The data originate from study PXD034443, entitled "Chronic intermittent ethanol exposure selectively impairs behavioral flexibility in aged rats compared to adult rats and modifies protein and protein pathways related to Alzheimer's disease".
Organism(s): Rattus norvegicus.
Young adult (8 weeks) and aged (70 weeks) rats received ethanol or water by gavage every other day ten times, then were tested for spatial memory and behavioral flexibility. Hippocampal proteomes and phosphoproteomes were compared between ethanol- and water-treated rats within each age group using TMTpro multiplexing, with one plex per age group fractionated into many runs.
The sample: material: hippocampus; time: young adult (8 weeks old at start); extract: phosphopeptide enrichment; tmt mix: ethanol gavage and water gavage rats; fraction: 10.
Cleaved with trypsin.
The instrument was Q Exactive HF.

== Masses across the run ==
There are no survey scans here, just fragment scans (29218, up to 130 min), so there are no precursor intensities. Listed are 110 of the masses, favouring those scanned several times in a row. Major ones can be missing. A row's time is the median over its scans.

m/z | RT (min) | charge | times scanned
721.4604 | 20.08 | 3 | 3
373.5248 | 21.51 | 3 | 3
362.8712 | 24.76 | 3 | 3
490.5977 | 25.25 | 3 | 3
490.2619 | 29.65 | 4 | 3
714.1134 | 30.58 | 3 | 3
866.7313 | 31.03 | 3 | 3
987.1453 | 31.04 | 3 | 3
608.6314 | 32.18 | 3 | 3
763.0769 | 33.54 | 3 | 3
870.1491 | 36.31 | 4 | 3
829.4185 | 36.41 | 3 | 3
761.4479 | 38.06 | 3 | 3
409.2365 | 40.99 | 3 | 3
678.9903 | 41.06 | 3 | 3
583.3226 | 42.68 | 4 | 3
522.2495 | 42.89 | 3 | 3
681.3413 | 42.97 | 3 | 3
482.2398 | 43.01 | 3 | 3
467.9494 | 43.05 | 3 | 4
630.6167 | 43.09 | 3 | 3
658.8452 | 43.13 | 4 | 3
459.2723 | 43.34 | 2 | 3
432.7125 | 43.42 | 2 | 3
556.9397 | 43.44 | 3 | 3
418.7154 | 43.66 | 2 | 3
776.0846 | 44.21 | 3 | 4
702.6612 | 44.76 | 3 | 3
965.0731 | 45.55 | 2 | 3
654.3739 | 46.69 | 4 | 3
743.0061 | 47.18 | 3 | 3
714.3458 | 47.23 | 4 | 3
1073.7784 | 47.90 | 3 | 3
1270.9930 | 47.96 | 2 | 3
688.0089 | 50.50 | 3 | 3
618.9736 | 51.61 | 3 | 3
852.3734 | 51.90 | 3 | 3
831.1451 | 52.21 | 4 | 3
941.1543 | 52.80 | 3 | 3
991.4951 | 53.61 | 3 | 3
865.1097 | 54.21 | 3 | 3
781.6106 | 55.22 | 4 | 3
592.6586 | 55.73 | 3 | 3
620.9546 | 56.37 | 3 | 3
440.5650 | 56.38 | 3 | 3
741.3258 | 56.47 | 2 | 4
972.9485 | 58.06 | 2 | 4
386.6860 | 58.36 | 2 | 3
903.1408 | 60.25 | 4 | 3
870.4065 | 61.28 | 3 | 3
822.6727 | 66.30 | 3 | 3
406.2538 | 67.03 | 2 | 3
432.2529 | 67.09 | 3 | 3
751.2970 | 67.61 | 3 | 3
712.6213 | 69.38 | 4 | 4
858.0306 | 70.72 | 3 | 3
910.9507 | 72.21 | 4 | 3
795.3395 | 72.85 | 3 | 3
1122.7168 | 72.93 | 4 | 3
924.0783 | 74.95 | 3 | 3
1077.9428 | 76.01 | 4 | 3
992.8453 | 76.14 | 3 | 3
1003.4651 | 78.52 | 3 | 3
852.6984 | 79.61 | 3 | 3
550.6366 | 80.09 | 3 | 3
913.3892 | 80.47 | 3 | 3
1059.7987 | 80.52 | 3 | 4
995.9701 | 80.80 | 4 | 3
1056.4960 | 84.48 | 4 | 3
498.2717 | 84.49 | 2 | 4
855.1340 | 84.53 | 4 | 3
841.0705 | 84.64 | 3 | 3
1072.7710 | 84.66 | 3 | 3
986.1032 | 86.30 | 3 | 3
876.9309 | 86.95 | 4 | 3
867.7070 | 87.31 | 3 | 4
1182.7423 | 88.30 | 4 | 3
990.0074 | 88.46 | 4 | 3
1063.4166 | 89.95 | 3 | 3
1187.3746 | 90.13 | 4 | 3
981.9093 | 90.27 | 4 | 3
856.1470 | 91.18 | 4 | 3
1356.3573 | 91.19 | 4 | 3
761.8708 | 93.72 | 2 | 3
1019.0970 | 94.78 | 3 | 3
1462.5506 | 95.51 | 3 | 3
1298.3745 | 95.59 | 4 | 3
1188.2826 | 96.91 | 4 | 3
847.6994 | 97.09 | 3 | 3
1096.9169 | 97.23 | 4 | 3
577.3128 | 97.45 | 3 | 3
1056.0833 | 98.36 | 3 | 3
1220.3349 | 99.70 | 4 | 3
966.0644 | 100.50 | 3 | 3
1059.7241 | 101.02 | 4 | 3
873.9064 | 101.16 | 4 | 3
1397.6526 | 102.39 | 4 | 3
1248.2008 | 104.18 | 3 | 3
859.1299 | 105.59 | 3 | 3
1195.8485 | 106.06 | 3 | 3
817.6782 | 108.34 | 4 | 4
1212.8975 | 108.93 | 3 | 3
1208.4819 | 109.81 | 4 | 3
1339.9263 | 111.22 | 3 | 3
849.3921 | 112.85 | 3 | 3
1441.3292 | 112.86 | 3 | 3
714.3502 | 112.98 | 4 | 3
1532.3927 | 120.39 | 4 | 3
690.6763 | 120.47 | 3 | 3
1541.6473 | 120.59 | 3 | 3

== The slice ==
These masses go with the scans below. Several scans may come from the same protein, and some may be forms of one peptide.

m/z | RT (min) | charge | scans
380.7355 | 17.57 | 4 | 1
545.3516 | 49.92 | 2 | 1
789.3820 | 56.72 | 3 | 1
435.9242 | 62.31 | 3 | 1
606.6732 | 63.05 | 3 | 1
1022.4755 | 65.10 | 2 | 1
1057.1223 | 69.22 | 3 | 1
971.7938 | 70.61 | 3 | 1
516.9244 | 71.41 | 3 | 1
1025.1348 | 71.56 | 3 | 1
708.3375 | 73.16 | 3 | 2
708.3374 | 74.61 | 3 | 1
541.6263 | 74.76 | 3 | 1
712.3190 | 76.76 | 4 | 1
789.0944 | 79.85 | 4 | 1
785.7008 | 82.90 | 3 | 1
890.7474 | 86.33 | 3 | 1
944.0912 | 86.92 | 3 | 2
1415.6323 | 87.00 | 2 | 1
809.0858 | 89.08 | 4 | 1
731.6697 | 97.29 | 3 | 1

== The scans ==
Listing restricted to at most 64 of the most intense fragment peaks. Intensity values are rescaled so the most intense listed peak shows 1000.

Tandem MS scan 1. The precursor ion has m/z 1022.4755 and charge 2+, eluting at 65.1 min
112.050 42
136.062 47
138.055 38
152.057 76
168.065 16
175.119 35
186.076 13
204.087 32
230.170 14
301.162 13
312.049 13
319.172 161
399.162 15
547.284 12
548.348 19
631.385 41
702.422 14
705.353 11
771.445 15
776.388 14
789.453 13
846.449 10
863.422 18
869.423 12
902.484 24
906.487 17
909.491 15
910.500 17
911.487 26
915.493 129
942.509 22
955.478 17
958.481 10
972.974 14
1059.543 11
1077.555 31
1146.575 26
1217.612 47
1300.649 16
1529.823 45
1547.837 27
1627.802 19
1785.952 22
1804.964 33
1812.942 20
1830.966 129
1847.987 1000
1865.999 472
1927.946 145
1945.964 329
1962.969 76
First choice: (+304.21)-SRT(+79.97)AS(+79.97)LTSAASIDGSR, probability 0.45 / (+304.21)-SRT(+79.97)ASLT(+79.97)SAASIDGSR, probability 0.25 / (+304.21)-S(+79.97)RTAS(+79.97)LTSAASIDGSR, probability 0.15 / (+304.21)-S(+79.97)RTASLT(+79.97)SAASIDGSR, probability 0.05 / something else, probability 0.10
These differ only in where the modification sits.
Explained peaks (top candidate):
mz,ion
175.119,y(1)
301.162,y(3)-H2O
319.172,y(3)
547.284,y(5)
548.348,b(2)
631.385,b(3)-H3PO4
702.422,b(4)-H3PO4
705.353,y(7)
776.388,y(8)
863.422,y(9)
869.423,b(5)-H3PO4
1059.543,y(11)-H2O
1077.555,y(11)
1146.575,y(12)-H3PO4
1217.612,y(13)-H3PO4
1627.802,b(13)-H3PO4

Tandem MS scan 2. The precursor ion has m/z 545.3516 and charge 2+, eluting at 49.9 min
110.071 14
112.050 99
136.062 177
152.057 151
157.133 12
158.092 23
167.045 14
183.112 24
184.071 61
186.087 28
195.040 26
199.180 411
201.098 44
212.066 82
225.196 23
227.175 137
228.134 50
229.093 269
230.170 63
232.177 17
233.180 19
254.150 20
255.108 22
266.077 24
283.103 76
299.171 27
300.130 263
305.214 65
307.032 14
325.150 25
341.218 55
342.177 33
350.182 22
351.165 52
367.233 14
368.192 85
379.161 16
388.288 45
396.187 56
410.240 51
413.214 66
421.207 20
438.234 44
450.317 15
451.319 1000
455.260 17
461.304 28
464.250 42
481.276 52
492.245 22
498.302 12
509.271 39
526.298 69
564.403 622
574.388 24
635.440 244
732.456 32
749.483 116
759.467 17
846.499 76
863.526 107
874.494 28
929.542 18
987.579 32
First choice: LINNAIK(+304.21), probability 0.95
Explained peaks:
mz,ion
158.092,internal NA-CO
186.087,internal NA
199.180,a(2)
201.098,internal NN-CO
227.175,b(2)
228.134,internal IN
229.093,internal NN
299.171,internal NAI
300.130,internal NNA
305.214,cleaved tag
341.218,b(3)
342.177,internal INN
413.214,internal INNA
438.234,b(4)-NH3
451.319,y(1)
455.260,b(4)
498.302,a(5)
509.271,b(5)-NH3
526.298,b(5)
564.403,y(2)
635.440,y(3)
732.456,y(4)-NH3
749.483,y(4)
846.499,y(5)-NH3
863.526,y(5)

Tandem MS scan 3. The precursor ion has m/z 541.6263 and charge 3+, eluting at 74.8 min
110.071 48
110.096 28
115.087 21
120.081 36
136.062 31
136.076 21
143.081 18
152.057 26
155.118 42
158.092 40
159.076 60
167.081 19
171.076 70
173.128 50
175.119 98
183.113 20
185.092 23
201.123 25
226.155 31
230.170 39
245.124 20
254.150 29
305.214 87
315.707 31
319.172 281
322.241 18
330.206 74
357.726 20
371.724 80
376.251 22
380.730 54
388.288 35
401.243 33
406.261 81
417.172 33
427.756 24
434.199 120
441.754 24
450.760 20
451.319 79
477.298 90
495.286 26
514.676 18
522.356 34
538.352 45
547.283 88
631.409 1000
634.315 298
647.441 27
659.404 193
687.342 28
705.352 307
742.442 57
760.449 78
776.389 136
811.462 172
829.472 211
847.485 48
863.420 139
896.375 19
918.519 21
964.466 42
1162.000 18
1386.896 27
First choice: (+304.21)-TAS(-18.01)LTSAASIDGSR, probability 0.90
Explained peaks:
mz,ion
115.087,internal AA-CO
143.081,internal AA
155.118,internal S(-18.01)L-CO
158.092,y(1)-NH3
159.076,internal SA
173.128,internal SI-CO
175.119,y(1)
183.113,internal S(-18.01)L
201.123,internal SI
245.124,y(2)-NH3
254.150,internal AS(-18.01)L
305.214,cleaved tag
319.172,y(3)
406.261,b(1)
417.172,y(4)-NH3
434.199,y(4)
477.298,b(2)
547.283,y(5)
631.409,a(4)
634.315,y(6)
659.404,b(4)
687.342,y(7)-H2O
705.352,y(7)
742.442,b(5)-H2O
760.449,b(5)
776.389,y(8)
829.472,b(6)-H2O
847.485,b(6)
863.420,y(9)
918.519,b(7)
964.466,y(10)

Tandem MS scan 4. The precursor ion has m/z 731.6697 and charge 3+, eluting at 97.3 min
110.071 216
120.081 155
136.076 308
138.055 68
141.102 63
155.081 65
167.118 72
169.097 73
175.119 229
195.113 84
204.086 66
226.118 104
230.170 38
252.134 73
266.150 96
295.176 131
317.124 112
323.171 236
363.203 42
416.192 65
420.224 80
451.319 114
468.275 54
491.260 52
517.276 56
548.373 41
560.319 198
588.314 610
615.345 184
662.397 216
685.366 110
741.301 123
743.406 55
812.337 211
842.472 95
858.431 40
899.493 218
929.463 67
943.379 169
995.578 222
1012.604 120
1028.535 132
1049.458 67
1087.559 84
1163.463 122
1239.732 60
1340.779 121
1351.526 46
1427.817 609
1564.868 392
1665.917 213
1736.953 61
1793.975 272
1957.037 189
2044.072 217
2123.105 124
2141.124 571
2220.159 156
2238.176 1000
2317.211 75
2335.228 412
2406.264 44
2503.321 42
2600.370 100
First choice: (+304.21)-YFVQGMGYMASSC(+57.02)MTR, probability 0.98
Explained peaks:
mz,ion
120.081,imm. F
136.076,imm. Y
175.119,y(1)
468.275,b(1)
615.345,b(2)
741.301,y(6)
812.337,y(7)
842.472,b(4)
899.493,b(5)
943.379,y(8)
1087.559,b(7)
1163.463,y(10)
1351.526,y(12)

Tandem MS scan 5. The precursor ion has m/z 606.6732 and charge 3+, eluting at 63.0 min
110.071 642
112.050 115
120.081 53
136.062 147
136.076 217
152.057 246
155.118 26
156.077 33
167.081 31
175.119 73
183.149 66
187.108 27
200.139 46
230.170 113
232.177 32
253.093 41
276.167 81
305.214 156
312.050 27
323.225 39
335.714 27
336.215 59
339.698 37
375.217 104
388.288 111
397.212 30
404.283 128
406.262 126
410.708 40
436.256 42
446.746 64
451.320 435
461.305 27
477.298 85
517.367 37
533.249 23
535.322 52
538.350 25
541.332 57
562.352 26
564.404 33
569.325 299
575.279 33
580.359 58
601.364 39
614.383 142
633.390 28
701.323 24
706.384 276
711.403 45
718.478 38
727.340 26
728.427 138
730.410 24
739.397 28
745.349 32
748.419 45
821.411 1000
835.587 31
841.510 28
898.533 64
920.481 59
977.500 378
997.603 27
First choice: (+304.21)-TYHDVGLNYK(+304.21), probability 0.99
Explained peaks:
mz,ion
110.071,imm. H
136.076,imm. Y
253.093,internal HD
305.214,cleaved tag
406.262,b(1)
451.320,y(1)
541.332,a(2)
569.325,b(2)
614.383,y(2)
706.384,b(3)
711.403,y(3)-NH3
728.427,y(3)
821.411,b(4)
841.510,y(4)
898.533,y(5)
920.481,b(5)
977.500,b(6)
997.603,y(6)

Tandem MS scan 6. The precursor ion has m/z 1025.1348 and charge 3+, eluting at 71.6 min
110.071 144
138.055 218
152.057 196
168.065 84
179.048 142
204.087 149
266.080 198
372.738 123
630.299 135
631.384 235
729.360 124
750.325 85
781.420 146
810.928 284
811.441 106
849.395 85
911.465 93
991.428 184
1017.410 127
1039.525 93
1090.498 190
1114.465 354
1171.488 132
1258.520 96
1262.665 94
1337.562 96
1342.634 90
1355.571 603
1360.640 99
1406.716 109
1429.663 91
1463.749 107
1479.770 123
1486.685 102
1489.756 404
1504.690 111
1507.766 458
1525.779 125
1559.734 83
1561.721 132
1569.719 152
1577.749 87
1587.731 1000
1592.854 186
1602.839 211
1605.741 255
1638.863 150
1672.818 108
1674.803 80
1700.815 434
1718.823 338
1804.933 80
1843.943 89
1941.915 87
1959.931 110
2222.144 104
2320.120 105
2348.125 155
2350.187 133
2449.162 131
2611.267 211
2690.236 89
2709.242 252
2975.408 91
First choice: (+304.21)-SRT(+79.97)LSQSSESGTLPSGPPGHTMEVSC(+57.02), probability 0.85 / (+304.21)-S(+79.97)RTLSQSSESGTLPSGPPGHTMEVSC(+57.02), probability 0.10
These differ only in where the modification sits.
Explained peaks (top candidate):
mz,ion
110.071,imm. H
179.048,y(1)
266.080,y(2)
372.738,b(4)-H3PO4(2+)
631.384,b(3)-H3PO4
729.360,b(3)
810.928,b(13)-H3PO4(2+)
911.465,b(5)-H2O
1017.410,y(9)
1039.525,b(6)-H2O
1114.465,y(10)
1171.488,y(11)
1258.520,y(12)
1262.665,b(9)-H3PO4
1337.562,y(13)-H2O
1342.634,b(9)-H2O
1355.571,y(13)
1360.640,b(9)
1406.716,b(11)-H3PO4
1429.663,b(10)-H2O
1486.685,b(11)-H2O
1504.690,b(11)
1507.766,b(12)-H3PO4
1577.749,a(12)
1587.731,b(12)-H2O
1605.741,b(12)
1700.815,b(13)-H2O
1718.823,b(13)
1804.933,b(15)-H3PO4
1941.915,b(16)-H2O
1959.931,b(16)
2320.120,a(20)
2348.125,b(20)
2449.162,b(21)
2611.267,b(23)-H3PO4
2709.242,b(23)

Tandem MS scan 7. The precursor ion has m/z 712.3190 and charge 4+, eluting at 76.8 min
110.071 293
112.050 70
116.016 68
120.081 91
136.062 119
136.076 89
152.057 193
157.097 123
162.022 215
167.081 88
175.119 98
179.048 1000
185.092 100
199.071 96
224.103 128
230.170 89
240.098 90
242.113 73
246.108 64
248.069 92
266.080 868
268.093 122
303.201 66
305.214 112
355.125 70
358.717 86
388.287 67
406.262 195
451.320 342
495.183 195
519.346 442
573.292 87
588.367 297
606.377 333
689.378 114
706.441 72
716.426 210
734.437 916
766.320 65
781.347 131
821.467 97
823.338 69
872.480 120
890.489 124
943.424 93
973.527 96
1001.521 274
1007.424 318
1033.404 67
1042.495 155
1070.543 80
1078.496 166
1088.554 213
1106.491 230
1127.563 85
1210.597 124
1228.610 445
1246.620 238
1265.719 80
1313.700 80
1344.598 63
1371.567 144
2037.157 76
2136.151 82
First choice: (+304.21)-TLSQSS(+79.97)ESGTLPSGPPGHTM(+15.99)EVSC(+57.02), probability 0.65 / (+304.21)-TLSQSSES(+79.97)GTLPSGPPGHTM(+15.99)EVSC(+57.02), probability 0.20 / something else, probability 0.15
These differ only in where the modification sits.
Explained peaks (top candidate):
mz,ion
110.071,imm. H
157.097,internal PS-CO
167.081,internal PS-H2O
179.048,y(1)
185.092,internal PS
224.103,internal PSG-H2O
242.113,internal PSG
246.108,internal SGT
248.069,y(2)-H2O
266.080,y(2)
305.214,cleaved tag
406.262,b(1)
519.346,b(2)
588.367,b(3)-H2O
606.377,b(3)
706.441,a(4)
716.426,b(4)-H2O
734.437,b(4)
821.467,b(5)
890.489,b(6)-H3PO4
1033.404,y(9)
1344.598,b(10)-H2O
1371.567,y(13)

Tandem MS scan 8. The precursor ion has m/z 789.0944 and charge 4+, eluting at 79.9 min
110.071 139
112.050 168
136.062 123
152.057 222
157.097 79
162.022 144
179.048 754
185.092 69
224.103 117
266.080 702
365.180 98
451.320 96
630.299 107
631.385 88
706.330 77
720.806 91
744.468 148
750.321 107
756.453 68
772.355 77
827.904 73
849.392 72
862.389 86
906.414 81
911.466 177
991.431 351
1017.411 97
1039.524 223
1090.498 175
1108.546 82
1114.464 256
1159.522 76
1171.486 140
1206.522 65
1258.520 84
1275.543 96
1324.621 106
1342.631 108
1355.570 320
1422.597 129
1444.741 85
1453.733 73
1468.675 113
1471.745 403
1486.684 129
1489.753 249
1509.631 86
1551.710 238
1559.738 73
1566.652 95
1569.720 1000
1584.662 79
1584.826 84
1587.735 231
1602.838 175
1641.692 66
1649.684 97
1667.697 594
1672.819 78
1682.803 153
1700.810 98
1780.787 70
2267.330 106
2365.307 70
Compared with scan 6, this peptide measures about 79.97 Da heavier. Recurring here: scan 6's y(1), y(2), y(9), y(10), y(11), y(12) and y(13). Moved by the same mass: scan 6's b(11) to 1584.662.
First choice: (+304.21)-S(+79.97)RTLS(+79.97)QSSESGTLPSGPPGHTMEVSC(+57.02), probability 0.60 / (+304.21)-SRT(+79.97)LS(+79.97)QSSESGTLPSGPPGHTMEVSC(+57.02), probability 0.35
These differ only in where the modification sits.
Explained peaks (top candidate):
mz,ion
110.071,imm. H
157.097,internal PS-CO
179.048,y(1)
185.092,internal PS
266.080,y(2)
365.180,b(3)(2+)
631.385,b(3)-H3PO4
720.806,b(9)(2+)
744.468,b(4)-H3PO4
911.466,b(5)-H3PO4
991.431,b(5)-H2O
1017.411,y(9)
1039.524,b(6)-H3PO4
1114.464,y(10)
1171.486,y(11)
1206.522,b(7)-H2O
1258.520,y(12)
1342.631,b(9)-H3PO4
1355.570,y(13)
1422.597,b(9)-H2O
1486.684,b(11)-H3PO4
1509.631,b(10)-H2O
1566.652,b(11)-H2O
1584.662,b(11)
1587.735,b(12)-H3PO4
1667.697,b(12)-H2O
1700.810,b(13)-H3PO4
1780.787,b(13)-H2O

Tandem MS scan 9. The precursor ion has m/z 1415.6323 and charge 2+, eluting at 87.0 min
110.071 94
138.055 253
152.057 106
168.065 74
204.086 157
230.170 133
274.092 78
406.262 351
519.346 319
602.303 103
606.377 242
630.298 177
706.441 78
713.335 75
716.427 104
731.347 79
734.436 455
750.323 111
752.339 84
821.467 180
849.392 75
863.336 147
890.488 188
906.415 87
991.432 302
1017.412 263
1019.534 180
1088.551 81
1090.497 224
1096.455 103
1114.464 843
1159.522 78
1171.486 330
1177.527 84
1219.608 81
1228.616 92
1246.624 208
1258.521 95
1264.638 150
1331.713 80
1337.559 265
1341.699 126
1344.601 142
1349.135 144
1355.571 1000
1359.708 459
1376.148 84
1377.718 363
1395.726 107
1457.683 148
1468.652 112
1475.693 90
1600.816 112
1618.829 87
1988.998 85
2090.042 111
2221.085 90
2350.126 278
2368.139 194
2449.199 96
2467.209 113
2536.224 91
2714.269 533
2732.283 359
Against scan 6, this peptide measures about 243.13 Da lighter. The peaks in common include that scan's y(9), y(10), y(11), y(12) and y(13). Shifted by that mass: that scan's b(13) to 1475.693 (b(11) here).
First choice: (+304.21)-TLSQSS(+79.97)ESGTLPSGPPGHTMEVSC(+57.02), probability 0.75 / (+304.21)-TLSQSSES(+79.97)GTLPSGPPGHTMEVSC(+57.02), probability 0.20
These differ only in where the modification sits.
Explained peaks (top candidate):
mz,ion
110.071,imm. H
406.262,b(1)
519.346,b(2)
606.377,b(3)
706.441,a(4)
716.427,b(4)-H2O
734.436,b(4)
821.467,b(5)
863.336,y(7)
890.488,b(6)-H3PO4
1017.412,y(9)
1019.534,b(7)-H3PO4
1096.455,y(10)-H2O
1114.464,y(10)
1171.486,y(11)
1258.521,y(12)
1264.638,b(10)-H3PO4
1337.559,y(13)-H2O
1344.601,b(10)-H2O
1355.571,y(13)
1377.718,b(11)-H3PO4
1457.683,b(11)-H2O
1468.652,y(14)
1475.693,b(11)
1618.829,b(14)-H3PO4
2368.139,b(21)-H3PO4
2467.209,b(22)-H3PO4

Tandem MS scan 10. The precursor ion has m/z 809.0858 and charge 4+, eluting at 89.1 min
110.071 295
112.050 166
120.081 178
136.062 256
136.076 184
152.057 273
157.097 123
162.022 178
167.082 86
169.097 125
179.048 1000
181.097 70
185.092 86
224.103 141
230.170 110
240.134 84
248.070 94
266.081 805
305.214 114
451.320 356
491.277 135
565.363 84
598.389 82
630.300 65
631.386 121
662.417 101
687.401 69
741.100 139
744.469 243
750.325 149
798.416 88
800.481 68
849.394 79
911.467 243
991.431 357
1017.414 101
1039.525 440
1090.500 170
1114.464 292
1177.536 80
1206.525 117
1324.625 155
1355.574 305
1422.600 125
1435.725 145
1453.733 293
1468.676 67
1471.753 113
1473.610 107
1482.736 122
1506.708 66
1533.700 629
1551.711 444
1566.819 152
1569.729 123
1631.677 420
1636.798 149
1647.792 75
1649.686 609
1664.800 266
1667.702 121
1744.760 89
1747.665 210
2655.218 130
First choice: (+304.21)-S(+79.97)RTLS(+79.97)QS(+79.97)SESGTLPSGPPGHTMEVSC(+57.02), probability 0.35 / (+304.21)-SRT(+79.97)LS(+79.97)QS(+79.97)SESGTLPSGPPGHTMEVSC(+57.02), probability 0.30 / (+304.21)-S(+79.97)RTLS(+79.97)QSS(+79.97)ESGTLPSGPPGHTMEVSC(+57.02), probability 0.15 / (+304.21)-SRT(+79.97)LS(+79.97)QSS(+79.97)ESGTLPSGPPGHTMEVSC(+57.02), probability 0.10
These differ only in where the modification sits.
Explained peaks (top candidate):
mz,ion
110.071,imm. H
157.097,internal PS-CO
167.082,internal PS-H2O
179.048,y(1)
185.092,internal PS
248.070,y(2)-H2O
266.081,y(2)
305.214,cleaved tag
631.386,b(3)-H3PO4
744.469,b(4)-H3PO4
911.467,b(5)-H3PO4
991.431,b(5)-H2O
1017.414,y(9)
1039.525,b(6)-H3PO4
1114.464,y(10)
1206.525,b(7)-H3PO4
1355.574,y(13)
1422.600,b(9)-H3PO4
1468.676,y(14)
1551.711,y(15)-H2O
1667.702,b(12)-H3PO4
1747.665,b(12)-H2O

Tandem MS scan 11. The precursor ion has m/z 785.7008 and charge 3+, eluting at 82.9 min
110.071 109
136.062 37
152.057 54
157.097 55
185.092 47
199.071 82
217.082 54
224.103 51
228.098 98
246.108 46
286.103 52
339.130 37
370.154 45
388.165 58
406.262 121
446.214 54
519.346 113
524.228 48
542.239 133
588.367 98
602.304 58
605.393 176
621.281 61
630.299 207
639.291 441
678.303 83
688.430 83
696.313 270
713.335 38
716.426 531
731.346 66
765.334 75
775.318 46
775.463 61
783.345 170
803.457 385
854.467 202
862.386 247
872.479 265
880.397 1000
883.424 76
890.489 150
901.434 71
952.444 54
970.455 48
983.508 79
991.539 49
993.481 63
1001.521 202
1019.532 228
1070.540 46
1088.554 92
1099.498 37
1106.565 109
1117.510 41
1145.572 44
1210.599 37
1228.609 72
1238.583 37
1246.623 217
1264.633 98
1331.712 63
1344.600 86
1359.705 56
First choice: (+304.21)-TLS(+79.97)QSSESGTLPSGPPGHTM, probability 0.98
Explained peaks:
mz,ion
110.071,imm. H
157.097,internal PS-CO
185.092,internal PS
199.071,internal SE-H2O
217.082,internal SE
228.098,internal SGT-H2O
246.108,internal SGT
370.154,y(3)-H2O
388.165,y(3)
406.262,b(1)
519.346,b(2)
524.228,y(5)-H2O
542.239,y(5)
588.367,b(3)-H3PO4
621.281,y(6)-H2O
639.291,y(6)
678.303,y(7)-H2O
696.313,y(7)
716.426,b(4)-H3PO4
765.334,y(8)-H2O
783.345,y(8)
803.457,b(5)-H3PO4
862.386,y(9)-H2O
880.397,y(9)
883.424,b(5)-H2O
890.489,b(6)-H3PO4
901.434,b(5)
970.455,b(6)-H2O
993.481,y(10)
1019.532,b(7)-H3PO4
1099.498,b(7)-H2O
1106.565,b(8)-H3PO4
1117.510,b(7)
1238.583,y(13)
1264.633,b(10)-H3PO4
1344.600,b(10)-H2O

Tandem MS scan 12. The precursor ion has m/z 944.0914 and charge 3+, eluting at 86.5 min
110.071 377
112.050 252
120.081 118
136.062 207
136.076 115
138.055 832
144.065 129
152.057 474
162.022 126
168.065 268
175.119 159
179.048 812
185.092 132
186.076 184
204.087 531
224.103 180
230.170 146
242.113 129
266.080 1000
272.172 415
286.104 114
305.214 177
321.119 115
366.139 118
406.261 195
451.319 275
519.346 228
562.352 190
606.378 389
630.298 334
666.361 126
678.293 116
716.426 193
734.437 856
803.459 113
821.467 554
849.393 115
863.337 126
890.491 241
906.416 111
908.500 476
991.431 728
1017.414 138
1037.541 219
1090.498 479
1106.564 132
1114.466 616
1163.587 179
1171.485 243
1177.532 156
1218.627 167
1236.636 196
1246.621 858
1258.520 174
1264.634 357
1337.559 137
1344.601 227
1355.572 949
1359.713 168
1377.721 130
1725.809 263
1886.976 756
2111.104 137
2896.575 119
Against scan 6, the neutral mass is about 243.13 Da lighter. Recurring here: scan 6's y(1), y(2), y(9), y(10), y(11), y(12) and y(13).
First choice: (+304.21)-TLSQSSES(+79.97)GTLPSGPPGHTMEVSC(+57.02), probability 0.98
Explained peaks:
mz,ion
110.071,imm. H
179.048,y(1)
185.092,internal PS
224.103,internal PSG-H2O
242.113,internal PSG
266.080,y(2)
305.214,cleaved tag
406.261,b(1)
519.346,b(2)
606.378,b(3)
678.293,y(13)(2+)
716.426,b(4)-H2O
734.437,b(4)
803.459,b(5)-H2O
821.467,b(5)
863.337,y(7)
890.491,b(6)-H2O
908.500,b(6)
1017.414,y(9)
1037.541,b(7)
1106.564,b(8)-H3PO4
1114.466,y(10)
1163.587,b(9)-H3PO4
1171.485,y(11)
1258.520,y(12)
1264.634,b(10)-H3PO4
1337.559,y(13)-H2O
1344.601,b(10)-H2O
1355.572,y(13)
1377.721,b(11)-H3PO4

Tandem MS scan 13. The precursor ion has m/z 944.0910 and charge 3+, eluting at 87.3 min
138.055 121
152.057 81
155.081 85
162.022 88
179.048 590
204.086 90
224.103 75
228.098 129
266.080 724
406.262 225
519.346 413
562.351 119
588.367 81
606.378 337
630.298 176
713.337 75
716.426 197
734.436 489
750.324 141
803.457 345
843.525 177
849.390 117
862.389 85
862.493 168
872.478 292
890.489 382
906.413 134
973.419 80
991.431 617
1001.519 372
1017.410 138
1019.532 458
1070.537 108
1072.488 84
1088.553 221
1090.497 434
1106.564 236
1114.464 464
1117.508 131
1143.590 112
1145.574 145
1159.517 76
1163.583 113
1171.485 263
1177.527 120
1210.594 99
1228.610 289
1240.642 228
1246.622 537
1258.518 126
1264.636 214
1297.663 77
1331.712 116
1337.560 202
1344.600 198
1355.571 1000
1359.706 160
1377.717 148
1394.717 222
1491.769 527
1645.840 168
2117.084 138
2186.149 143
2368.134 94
Same precursor as scan 12. A modification may sit on another residue here, which would move the fragments between the two sites. Shared peaks include scan 12's b(4), y(1), y(2), y(9), y(10), y(11), y(12) and y(13).
First choice: (+304.21)-TLSQS(+79.97)SESGTLPSGPPGHTMEVSC(+57.02), probability 0.85 / (+304.21)-TLSQSS(+79.97)ESGTLPSGPPGHTMEVSC(+57.02), probability 0.10
These differ only in where the modification sits.
Explained peaks (top candidate):
mz,ion
155.081,internal GP
179.048,y(1)
266.080,y(2)
406.262,b(1)
519.346,b(2)
588.367,b(3)-H2O
606.378,b(3)
716.426,b(4)-H2O
734.436,b(4)
803.457,b(5)-H3PO4
890.489,b(6)-H3PO4
1017.410,y(9)
1019.532,b(7)-H3PO4
1106.564,b(8)-H3PO4
1114.464,y(10)
1117.508,b(7)
1163.583,b(9)-H3PO4
1171.485,y(11)
1258.518,y(12)
1264.636,b(10)-H3PO4
1337.560,y(13)-H2O
1344.600,b(10)-H2O
1355.571,y(13)
1377.717,b(11)-H3PO4
2368.134,b(21)-H3PO4

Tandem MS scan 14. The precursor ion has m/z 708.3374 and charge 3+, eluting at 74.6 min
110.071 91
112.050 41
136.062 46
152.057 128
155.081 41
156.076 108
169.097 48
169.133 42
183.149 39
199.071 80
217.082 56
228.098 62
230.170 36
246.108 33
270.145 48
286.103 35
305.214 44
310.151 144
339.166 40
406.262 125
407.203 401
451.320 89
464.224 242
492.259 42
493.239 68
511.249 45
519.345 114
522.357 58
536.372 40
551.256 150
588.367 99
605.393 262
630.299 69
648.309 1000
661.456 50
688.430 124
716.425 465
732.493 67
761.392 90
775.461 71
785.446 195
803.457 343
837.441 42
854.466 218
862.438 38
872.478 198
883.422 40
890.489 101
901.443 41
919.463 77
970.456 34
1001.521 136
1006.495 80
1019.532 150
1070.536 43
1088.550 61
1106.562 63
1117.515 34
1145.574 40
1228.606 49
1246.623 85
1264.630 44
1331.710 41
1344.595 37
Relative to scan 11, the neutral mass is about 232.09 Da lighter. Recurring here: scan 11's b(1), b(2) and b(7). Shifted by that mass: scan 11's y(3) to 156.076 (y(1) here), y(5) to 310.151 (y(3) here), y(6) to 407.203 (y(4) here), y(7) to 464.224 (y(5) here), y(8) to 551.256 (y(6) here).
First choice: (+304.21)-TLS(+79.97)QSSESGTLPSGPPGH, probability 0.95
Explained peaks:
mz,ion
110.071,imm. H
155.081,internal GP
156.076,y(1)
199.071,internal SE-H2O
217.082,internal SE
228.098,internal SGT-H2O
246.108,internal SGT
305.214,cleaved tag
310.151,y(3)
339.166,internal PSGP
406.262,b(1)
407.203,y(4)
464.224,y(5)
493.239,internal PSGPPG
519.345,b(2)
551.256,y(6)
588.367,b(3)-H3PO4
630.299,y(7)-H2O
648.309,y(7)
716.425,b(4)-H3PO4
761.392,y(8)
803.457,b(5)-H3PO4
862.438,y(9)
883.422,b(5)-H2O
890.489,b(6)-H3PO4
919.463,y(10)
970.456,b(6)-H2O
1006.495,y(11)
1019.532,b(7)-H3PO4
1106.562,b(8)-H3PO4
1117.515,b(7)
1264.630,b(10)-H3PO4
1344.595,b(10)-H2O

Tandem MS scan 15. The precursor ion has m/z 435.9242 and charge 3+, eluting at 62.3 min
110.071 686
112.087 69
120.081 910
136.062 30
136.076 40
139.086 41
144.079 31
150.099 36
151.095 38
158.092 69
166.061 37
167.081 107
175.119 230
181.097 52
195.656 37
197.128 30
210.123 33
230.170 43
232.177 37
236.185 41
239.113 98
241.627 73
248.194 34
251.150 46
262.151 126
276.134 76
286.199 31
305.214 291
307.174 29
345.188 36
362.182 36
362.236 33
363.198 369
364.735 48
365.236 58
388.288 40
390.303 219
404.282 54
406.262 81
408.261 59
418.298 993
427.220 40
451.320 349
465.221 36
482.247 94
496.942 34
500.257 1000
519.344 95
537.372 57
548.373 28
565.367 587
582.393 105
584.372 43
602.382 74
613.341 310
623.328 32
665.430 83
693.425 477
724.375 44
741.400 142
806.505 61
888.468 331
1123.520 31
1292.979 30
First choice: (+304.21)-IFQIHTSR, probability 0.99
Explained peaks:
mz,ion
110.071,imm. H
112.087,imm. R-NH3
120.081,imm. F
158.092,y(1)-NH3
175.119,y(1)
239.113,internal HT
241.627,y(4)-H2O(2+)
251.150,internal IH
262.151,y(2)
276.134,internal FQ
305.214,cleaved tag
307.174,y(5)(2+)
345.188,y(3)-H2O
363.198,y(3)
390.303,a(1)
418.298,b(1)
482.247,y(4)-H2O
500.257,y(4)
537.372,a(2)
565.367,b(2)
613.341,y(5)
665.430,a(3)
693.425,b(3)
724.375,y(6)-NH3
741.400,y(6)
806.505,b(4)
888.468,y(7)

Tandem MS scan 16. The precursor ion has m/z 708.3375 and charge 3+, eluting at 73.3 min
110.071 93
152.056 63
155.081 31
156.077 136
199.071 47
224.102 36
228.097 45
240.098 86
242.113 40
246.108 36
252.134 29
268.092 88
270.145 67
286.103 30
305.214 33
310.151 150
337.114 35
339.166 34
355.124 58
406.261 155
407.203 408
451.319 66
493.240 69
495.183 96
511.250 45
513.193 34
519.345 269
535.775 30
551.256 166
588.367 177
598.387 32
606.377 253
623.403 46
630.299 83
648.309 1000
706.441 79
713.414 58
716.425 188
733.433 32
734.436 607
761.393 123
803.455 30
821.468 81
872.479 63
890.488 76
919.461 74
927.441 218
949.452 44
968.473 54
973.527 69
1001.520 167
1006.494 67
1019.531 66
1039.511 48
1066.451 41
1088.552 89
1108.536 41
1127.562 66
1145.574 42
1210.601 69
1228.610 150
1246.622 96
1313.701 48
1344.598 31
The same precursor as scan 14. A modification may sit on another residue here, which would move the fragments between the two sites. The peaks in common include scan 14's y(1), y(3), y(4), y(6), y(7), y(8), y(10) and y(11).
First choice: (+304.21)-TLSQSS(+79.97)ESGTLPSGPPGH, probability 0.95
Explained peaks:
mz,ion
110.071,imm. H
155.081,internal GP
156.077,y(1)
224.102,internal PSG-H2O
228.097,internal SGT-H2O
242.113,internal PSG
246.108,internal SGT
252.134,internal GPP
305.214,cleaved tag
310.151,y(3)
339.166,internal PSGP
406.261,b(1)
407.203,y(4)
493.240,internal PSGPPG
519.345,b(2)
551.256,y(6)
588.367,b(3)-H2O
606.377,b(3)
630.299,y(7)-H2O
648.309,y(7)
706.441,a(4)
716.425,b(4)-H2O
734.436,b(4)
761.393,y(8)
803.455,b(5)-H2O
821.468,b(5)
890.488,b(6)-H3PO4
919.461,y(10)
1006.494,y(11)
1019.531,b(7)-H3PO4
1344.598,b(10)-H2O

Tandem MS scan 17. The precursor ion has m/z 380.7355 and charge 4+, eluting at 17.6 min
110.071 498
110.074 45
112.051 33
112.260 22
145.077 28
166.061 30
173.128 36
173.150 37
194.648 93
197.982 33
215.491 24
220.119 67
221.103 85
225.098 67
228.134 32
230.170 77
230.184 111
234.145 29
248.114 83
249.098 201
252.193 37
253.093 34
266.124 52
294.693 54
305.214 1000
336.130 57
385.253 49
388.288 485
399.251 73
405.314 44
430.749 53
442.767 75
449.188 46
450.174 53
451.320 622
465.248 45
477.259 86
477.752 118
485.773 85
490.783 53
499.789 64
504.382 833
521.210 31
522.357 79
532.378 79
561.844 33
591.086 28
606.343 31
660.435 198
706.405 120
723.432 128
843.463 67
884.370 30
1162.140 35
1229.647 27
First choice: K(+304.21)VQHSNAK(+304.21), probability 0.75 / (+304.21)-KVQHSNAK(+304.21), probability 0.15
These differ only in where the modification sits.
Explained peaks (top candidate):
mz,ion
110.071,imm. H
225.098,internal HS
228.134,internal VQ
266.124,internal QH
305.214,cleaved tag
399.251,b(4)(2+)
405.314,a(1)
430.749,y(5)(2+)
442.767,b(5)(2+)
451.320,y(1)
485.773,y(6)-H2O(2+)
490.783,b(6)-H2O(2+)
499.789,b(6)(2+)
504.382,a(2)
522.357,y(2)
532.378,b(2)
660.435,b(3)
706.405,y(4)-NH3
723.432,y(4)
843.463,y(5)-NH3

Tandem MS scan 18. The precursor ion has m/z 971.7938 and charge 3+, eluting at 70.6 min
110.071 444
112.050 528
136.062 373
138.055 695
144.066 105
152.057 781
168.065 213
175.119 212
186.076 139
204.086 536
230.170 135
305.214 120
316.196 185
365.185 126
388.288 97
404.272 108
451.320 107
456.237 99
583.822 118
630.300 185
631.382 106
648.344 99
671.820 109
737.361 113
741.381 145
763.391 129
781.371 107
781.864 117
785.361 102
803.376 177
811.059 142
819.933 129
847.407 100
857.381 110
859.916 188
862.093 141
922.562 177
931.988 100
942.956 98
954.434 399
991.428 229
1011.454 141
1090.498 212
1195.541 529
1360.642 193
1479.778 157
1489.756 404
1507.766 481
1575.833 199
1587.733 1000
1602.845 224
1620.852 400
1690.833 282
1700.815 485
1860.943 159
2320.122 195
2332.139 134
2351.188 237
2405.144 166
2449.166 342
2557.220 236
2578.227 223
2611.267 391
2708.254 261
First choice: (+304.21)-SRT(+79.97)LSQSSESGTLPSGPPGHTMEVS, probability 0.45 / (+304.21)-S(+79.97)RTLSQSSESGTLPSGPPGHTMEVS, probability 0.40 / something else, probability 0.15
These differ only in where the modification sits.
Explained peaks (top candidate):
mz,ion
110.071,imm. H
305.214,cleaved tag
316.196,b(3)-H3PO4(2+)
365.185,b(3)(2+)
456.237,b(5)-H2O(2+)
631.382,b(3)-H3PO4
671.820,b(9)-H2O(2+)
803.376,b(12)(2+)
857.381,y(8)
859.916,b(13)(2+)
942.956,b(15)-H2O(2+)
954.434,y(9)
1011.454,y(10)
1195.541,y(12)
1360.642,b(9)
1507.766,b(12)-H3PO4
1587.733,b(12)-H2O
1620.852,b(13)-H3PO4
1700.815,b(13)-H2O
2351.188,b(21)-H3PO4
2449.166,b(21)
2611.267,b(23)-H3PO4

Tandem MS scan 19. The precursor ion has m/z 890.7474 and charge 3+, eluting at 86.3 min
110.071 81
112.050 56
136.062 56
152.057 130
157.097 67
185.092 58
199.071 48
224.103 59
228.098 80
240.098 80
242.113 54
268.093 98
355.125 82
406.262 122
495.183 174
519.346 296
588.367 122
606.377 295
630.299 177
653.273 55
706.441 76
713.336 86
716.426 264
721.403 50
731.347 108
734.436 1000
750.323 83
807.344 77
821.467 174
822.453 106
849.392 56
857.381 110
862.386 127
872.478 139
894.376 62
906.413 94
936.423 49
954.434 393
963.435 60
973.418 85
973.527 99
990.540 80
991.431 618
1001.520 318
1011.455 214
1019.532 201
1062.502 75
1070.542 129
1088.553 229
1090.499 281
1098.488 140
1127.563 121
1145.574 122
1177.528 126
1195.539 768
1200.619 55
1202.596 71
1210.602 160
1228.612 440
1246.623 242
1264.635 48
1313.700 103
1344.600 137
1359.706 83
Relative to scan 13, the neutral mass is about 160.03 Da lighter. Shared peaks include that scan's b(1), b(2), b(3) and b(4). Moved by the same mass: scan 13's y(9) to 857.381 (y(8) here), y(10) to 954.434 (y(9) here), y(11) to 1011.455 (y(10) here), y(12) to 1098.488 (y(11) here), y(13) to 1195.539 (y(12) here).
First choice: (+304.21)-TLSQSS(+79.97)ESGTLPSGPPGHTMEVS, probability 0.80 / (+304.21)-TLSQSSES(+79.97)GTLPSGPPGHTMEVS, probability 0.15
These differ only in where the modification sits.
Explained peaks (top candidate):
mz,ion
110.071,imm. H
157.097,internal PS-CO
185.092,internal PS
224.103,internal PSG-H2O
242.113,internal PSG
406.262,b(1)
519.346,b(2)
588.367,b(3)-H2O
606.377,b(3)
653.273,internal PGHTME
706.441,a(4)
716.426,b(4)-H2O
734.436,b(4)
821.467,b(5)
857.381,y(8)
936.423,y(9)-H2O
954.434,y(9)
1011.455,y(10)
1019.532,b(7)-H3PO4
1098.488,y(11)
1177.528,y(12)-H2O
1195.539,y(12)
1264.635,b(10)-H3PO4
1344.600,b(10)-H2O

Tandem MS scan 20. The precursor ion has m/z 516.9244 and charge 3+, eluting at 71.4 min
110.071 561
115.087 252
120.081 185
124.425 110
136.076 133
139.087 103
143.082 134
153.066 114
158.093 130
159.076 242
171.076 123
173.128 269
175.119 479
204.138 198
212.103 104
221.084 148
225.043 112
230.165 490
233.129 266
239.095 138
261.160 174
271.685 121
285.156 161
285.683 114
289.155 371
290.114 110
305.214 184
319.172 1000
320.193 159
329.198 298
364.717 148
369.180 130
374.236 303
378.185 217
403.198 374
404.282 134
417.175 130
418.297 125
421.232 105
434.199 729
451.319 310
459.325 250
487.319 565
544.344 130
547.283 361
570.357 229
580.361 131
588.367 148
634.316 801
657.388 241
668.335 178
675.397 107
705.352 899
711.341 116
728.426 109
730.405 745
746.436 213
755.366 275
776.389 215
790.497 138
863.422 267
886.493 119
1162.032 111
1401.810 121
Compared with scan 3, this peptide measures about 74.11 Da lighter. Shared peaks include scan 3's y(1), y(3), y(4), y(5), y(6), y(7), y(8) and y(9).
First choice: (+304.21)-S(+79.97)LTSAASIDGSR, probability 0.99
Explained peaks:
mz,ion
115.087,internal AA-CO
143.082,internal AA
158.093,y(1)-NH3
159.076,internal SA
175.119,y(1)
305.214,cleaved tag
319.172,y(3)
417.175,y(4)-NH3
434.199,y(4)
487.319,b(2)-H3PO4
547.283,y(5)
588.367,b(3)-H3PO4
634.316,y(6)
668.335,b(3)-H2O
675.397,b(4)-H3PO4
705.352,y(7)
746.436,b(5)-H3PO4
755.366,b(4)-H2O
776.389,y(8)
863.422,y(9)

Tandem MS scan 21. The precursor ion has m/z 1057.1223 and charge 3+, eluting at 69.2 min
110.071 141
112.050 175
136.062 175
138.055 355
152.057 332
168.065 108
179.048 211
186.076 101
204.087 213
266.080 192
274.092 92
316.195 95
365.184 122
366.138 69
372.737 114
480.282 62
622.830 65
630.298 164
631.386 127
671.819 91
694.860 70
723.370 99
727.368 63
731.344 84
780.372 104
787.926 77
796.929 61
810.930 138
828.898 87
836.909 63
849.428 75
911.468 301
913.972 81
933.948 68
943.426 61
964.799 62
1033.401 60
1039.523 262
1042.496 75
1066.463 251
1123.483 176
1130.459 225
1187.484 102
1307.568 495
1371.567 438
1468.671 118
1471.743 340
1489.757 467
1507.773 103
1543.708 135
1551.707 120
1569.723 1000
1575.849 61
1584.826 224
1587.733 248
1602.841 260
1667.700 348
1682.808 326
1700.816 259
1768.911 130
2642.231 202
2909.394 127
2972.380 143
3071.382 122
First choice: (+304.21)-S(+79.97)RTLS(+79.97)QSSESGTLPSGPPGHTM(+15.99)EVSC(+57.02), probability 0.25 / (+304.21)-S(+79.97)RTLSQS(+79.97)SESGTLPSGPPGHTM(+15.99)EVSC(+57.02), probability 0.20 / (+304.21)-S(+79.97)RTLSQSS(+79.97)ESGTLPSGPPGHTM(+15.99)EVSC(+57.02), probability 0.20 / (+304.21)-SRT(+79.97)LS(+79.97)QSSESGTLPSGPPGHTM(+15.99)EVSC(+57.02), probability 0.10 / something else, probability 0.25
These differ only in where the modification sits.
Explained peaks (top candidate):
mz,ion
110.071,imm. H
179.048,y(1)
266.080,y(2)
316.195,b(3)-H3PO4(2+)
365.184,b(3)(2+)
372.737,b(4)-H3PO4(2+)
631.386,b(3)-H3PO4
671.819,b(9)-H3PO4(2+)
911.468,b(5)-H3PO4
1033.401,y(9)
1039.523,b(6)-H3PO4
1066.463,y(10)-CH4SO
1123.483,y(11)-CH4SO
1130.459,y(10)
1187.484,y(11)
1307.568,y(13)-CH4SO
1371.567,y(13)
1587.733,b(12)-H3PO4
1667.700,b(12)-H2O
1700.816,b(13)-H3PO4

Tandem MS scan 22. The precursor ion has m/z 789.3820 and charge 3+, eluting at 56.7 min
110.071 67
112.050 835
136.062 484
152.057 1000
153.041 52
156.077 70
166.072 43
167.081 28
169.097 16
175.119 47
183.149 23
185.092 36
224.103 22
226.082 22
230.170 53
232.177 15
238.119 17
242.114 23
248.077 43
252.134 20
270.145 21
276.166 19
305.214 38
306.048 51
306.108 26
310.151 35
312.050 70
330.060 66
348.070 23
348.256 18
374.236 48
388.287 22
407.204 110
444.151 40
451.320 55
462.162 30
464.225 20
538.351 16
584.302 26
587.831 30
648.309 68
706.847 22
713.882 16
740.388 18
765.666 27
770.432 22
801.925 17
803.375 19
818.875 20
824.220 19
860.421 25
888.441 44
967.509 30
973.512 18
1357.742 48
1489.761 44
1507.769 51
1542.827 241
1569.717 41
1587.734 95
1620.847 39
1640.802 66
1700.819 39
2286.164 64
First choice: (+304.21)-SRTLSQSSES(+79.97)GTLPSGPPGH, probability 0.35 / (+304.21)-SRTLSQSS(+79.97)ESGTLPSGPPGH, probability 0.20 / (+304.21)-SRTLSQS(+79.97)SESGTLPSGPPGH, probability 0.15 / (+304.21)-SRTLS(+79.97)QSSESGTLPSGPPGH, probability 0.05 / something else, probability 0.25
These differ only in where the modification sits.
Explained peaks (top candidate):
mz,ion
110.071,imm. H
156.077,y(1)
305.214,cleaved tag
310.151,y(3)
407.204,y(4)
464.225,y(5)
648.309,y(7)
803.375,b(12)(2+)
1507.769,b(12)-H3PO4
1587.734,b(12)-H2O
1620.847,b(13)-H3PO4
1700.819,b(13)-H2O

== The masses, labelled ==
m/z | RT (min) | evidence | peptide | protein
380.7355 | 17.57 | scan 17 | K(+304.21)VQHSNAK(+304.21) (site uncertain) | Ap2a2
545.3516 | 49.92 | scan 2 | LINNAIK(+304.21) | Ap2a2
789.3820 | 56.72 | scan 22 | (+304.21)-SRTLSQSSES(+79.97)GTLPSGPPGH (only a guess) | Ndrg2, if the peptide is right
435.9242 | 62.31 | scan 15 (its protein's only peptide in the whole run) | (+304.21)-IFQIHTSR | Psmc1 (rests on one peptide)
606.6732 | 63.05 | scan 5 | (+304.21)-TYHDVGLNYK(+304.21) | Ndrg2
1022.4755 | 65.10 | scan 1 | (+304.21)-SRT(+79.97)AS(+79.97)LTSAASIDGSR (site uncertain) | Ndrg2
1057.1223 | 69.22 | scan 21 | (+304.21)-S(+79.97)RTLS(+79.97)QSSESGTLPSGPPGHTM(+15.99)EVSC(+57.02) (only a guess) | Ndrg2, if the peptide is right
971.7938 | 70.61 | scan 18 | (+304.21)-SRT(+79.97)LSQSSESGTLPSGPPGHTMEVS (site uncertain) | Ndrg2
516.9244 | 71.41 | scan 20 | (+304.21)-S(+79.97)LTSAASIDGSR | Ndrg2
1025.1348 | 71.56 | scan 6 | (+304.21)-SRT(+79.97)LSQSSESGTLPSGPPGHTMEVSC(+57.02) (site uncertain) | Ndrg2
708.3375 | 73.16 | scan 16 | (+304.21)-TLSQSS(+79.97)ESGTLPSGPPGH | Ndrg2
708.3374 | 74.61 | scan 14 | (+304.21)-TLS(+79.97)QSSESGTLPSGPPGH | Ndrg2
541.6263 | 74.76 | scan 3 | (+304.21)-TAS(-18.01)LTSAASIDGSR | Ndrg2
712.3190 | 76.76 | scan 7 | (+304.21)-TLSQSS(+79.97)ESGTLPSGPPGHTM(+15.99)EVSC(+57.02) (site uncertain) | Ndrg2
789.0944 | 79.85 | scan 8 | (+304.21)-S(+79.97)RTLS(+79.97)QSSESGTLPSGPPGHTMEVSC(+57.02) (site uncertain) | Ndrg2
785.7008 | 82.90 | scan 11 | (+304.21)-TLS(+79.97)QSSESGTLPSGPPGHTM | Ndrg2
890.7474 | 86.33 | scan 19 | (+304.21)-TLSQSS(+79.97)ESGTLPSGPPGHTMEVS (site uncertain) | Ndrg2
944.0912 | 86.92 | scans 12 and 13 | (+304.21)-TLSQSSES(+79.97)GTLPSGPPGHTMEVSC(+57.02) | Ndrg2
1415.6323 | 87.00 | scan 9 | (+304.21)-TLSQSS(+79.97)ESGTLPSGPPGHTMEVSC(+57.02) (site uncertain) | Ndrg2
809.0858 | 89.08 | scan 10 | (+304.21)-S(+79.97)RTLS(+79.97)QS(+79.97)SESGTLPSGPPGHTMEVSC(+57.02) (site uncertain) | Ndrg2
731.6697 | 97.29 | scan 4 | (+304.21)-YFVQGMGYMASSC(+57.02)MTR | Ndrg2

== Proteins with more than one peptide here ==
- Scans 1, 3, 4, 5, 6, 7, 8, 9, 10, 11, 12, 13, 14, 16, 18, 19 and 20: 11 peptides of Protein NDRG2 (Ndrg2, Q8VBU2). These scans cover residues 67-76, 309-324, 328-343 and 346-371 of its 371 residues. Scans 21 and 22 may belong here too.
- Scans 2 and 17: 2 peptides of AP-2 complex subunit alpha-2 (Ap2a2, P18484). These scans cover residues 111-117 and 298-305 of its 938 residues.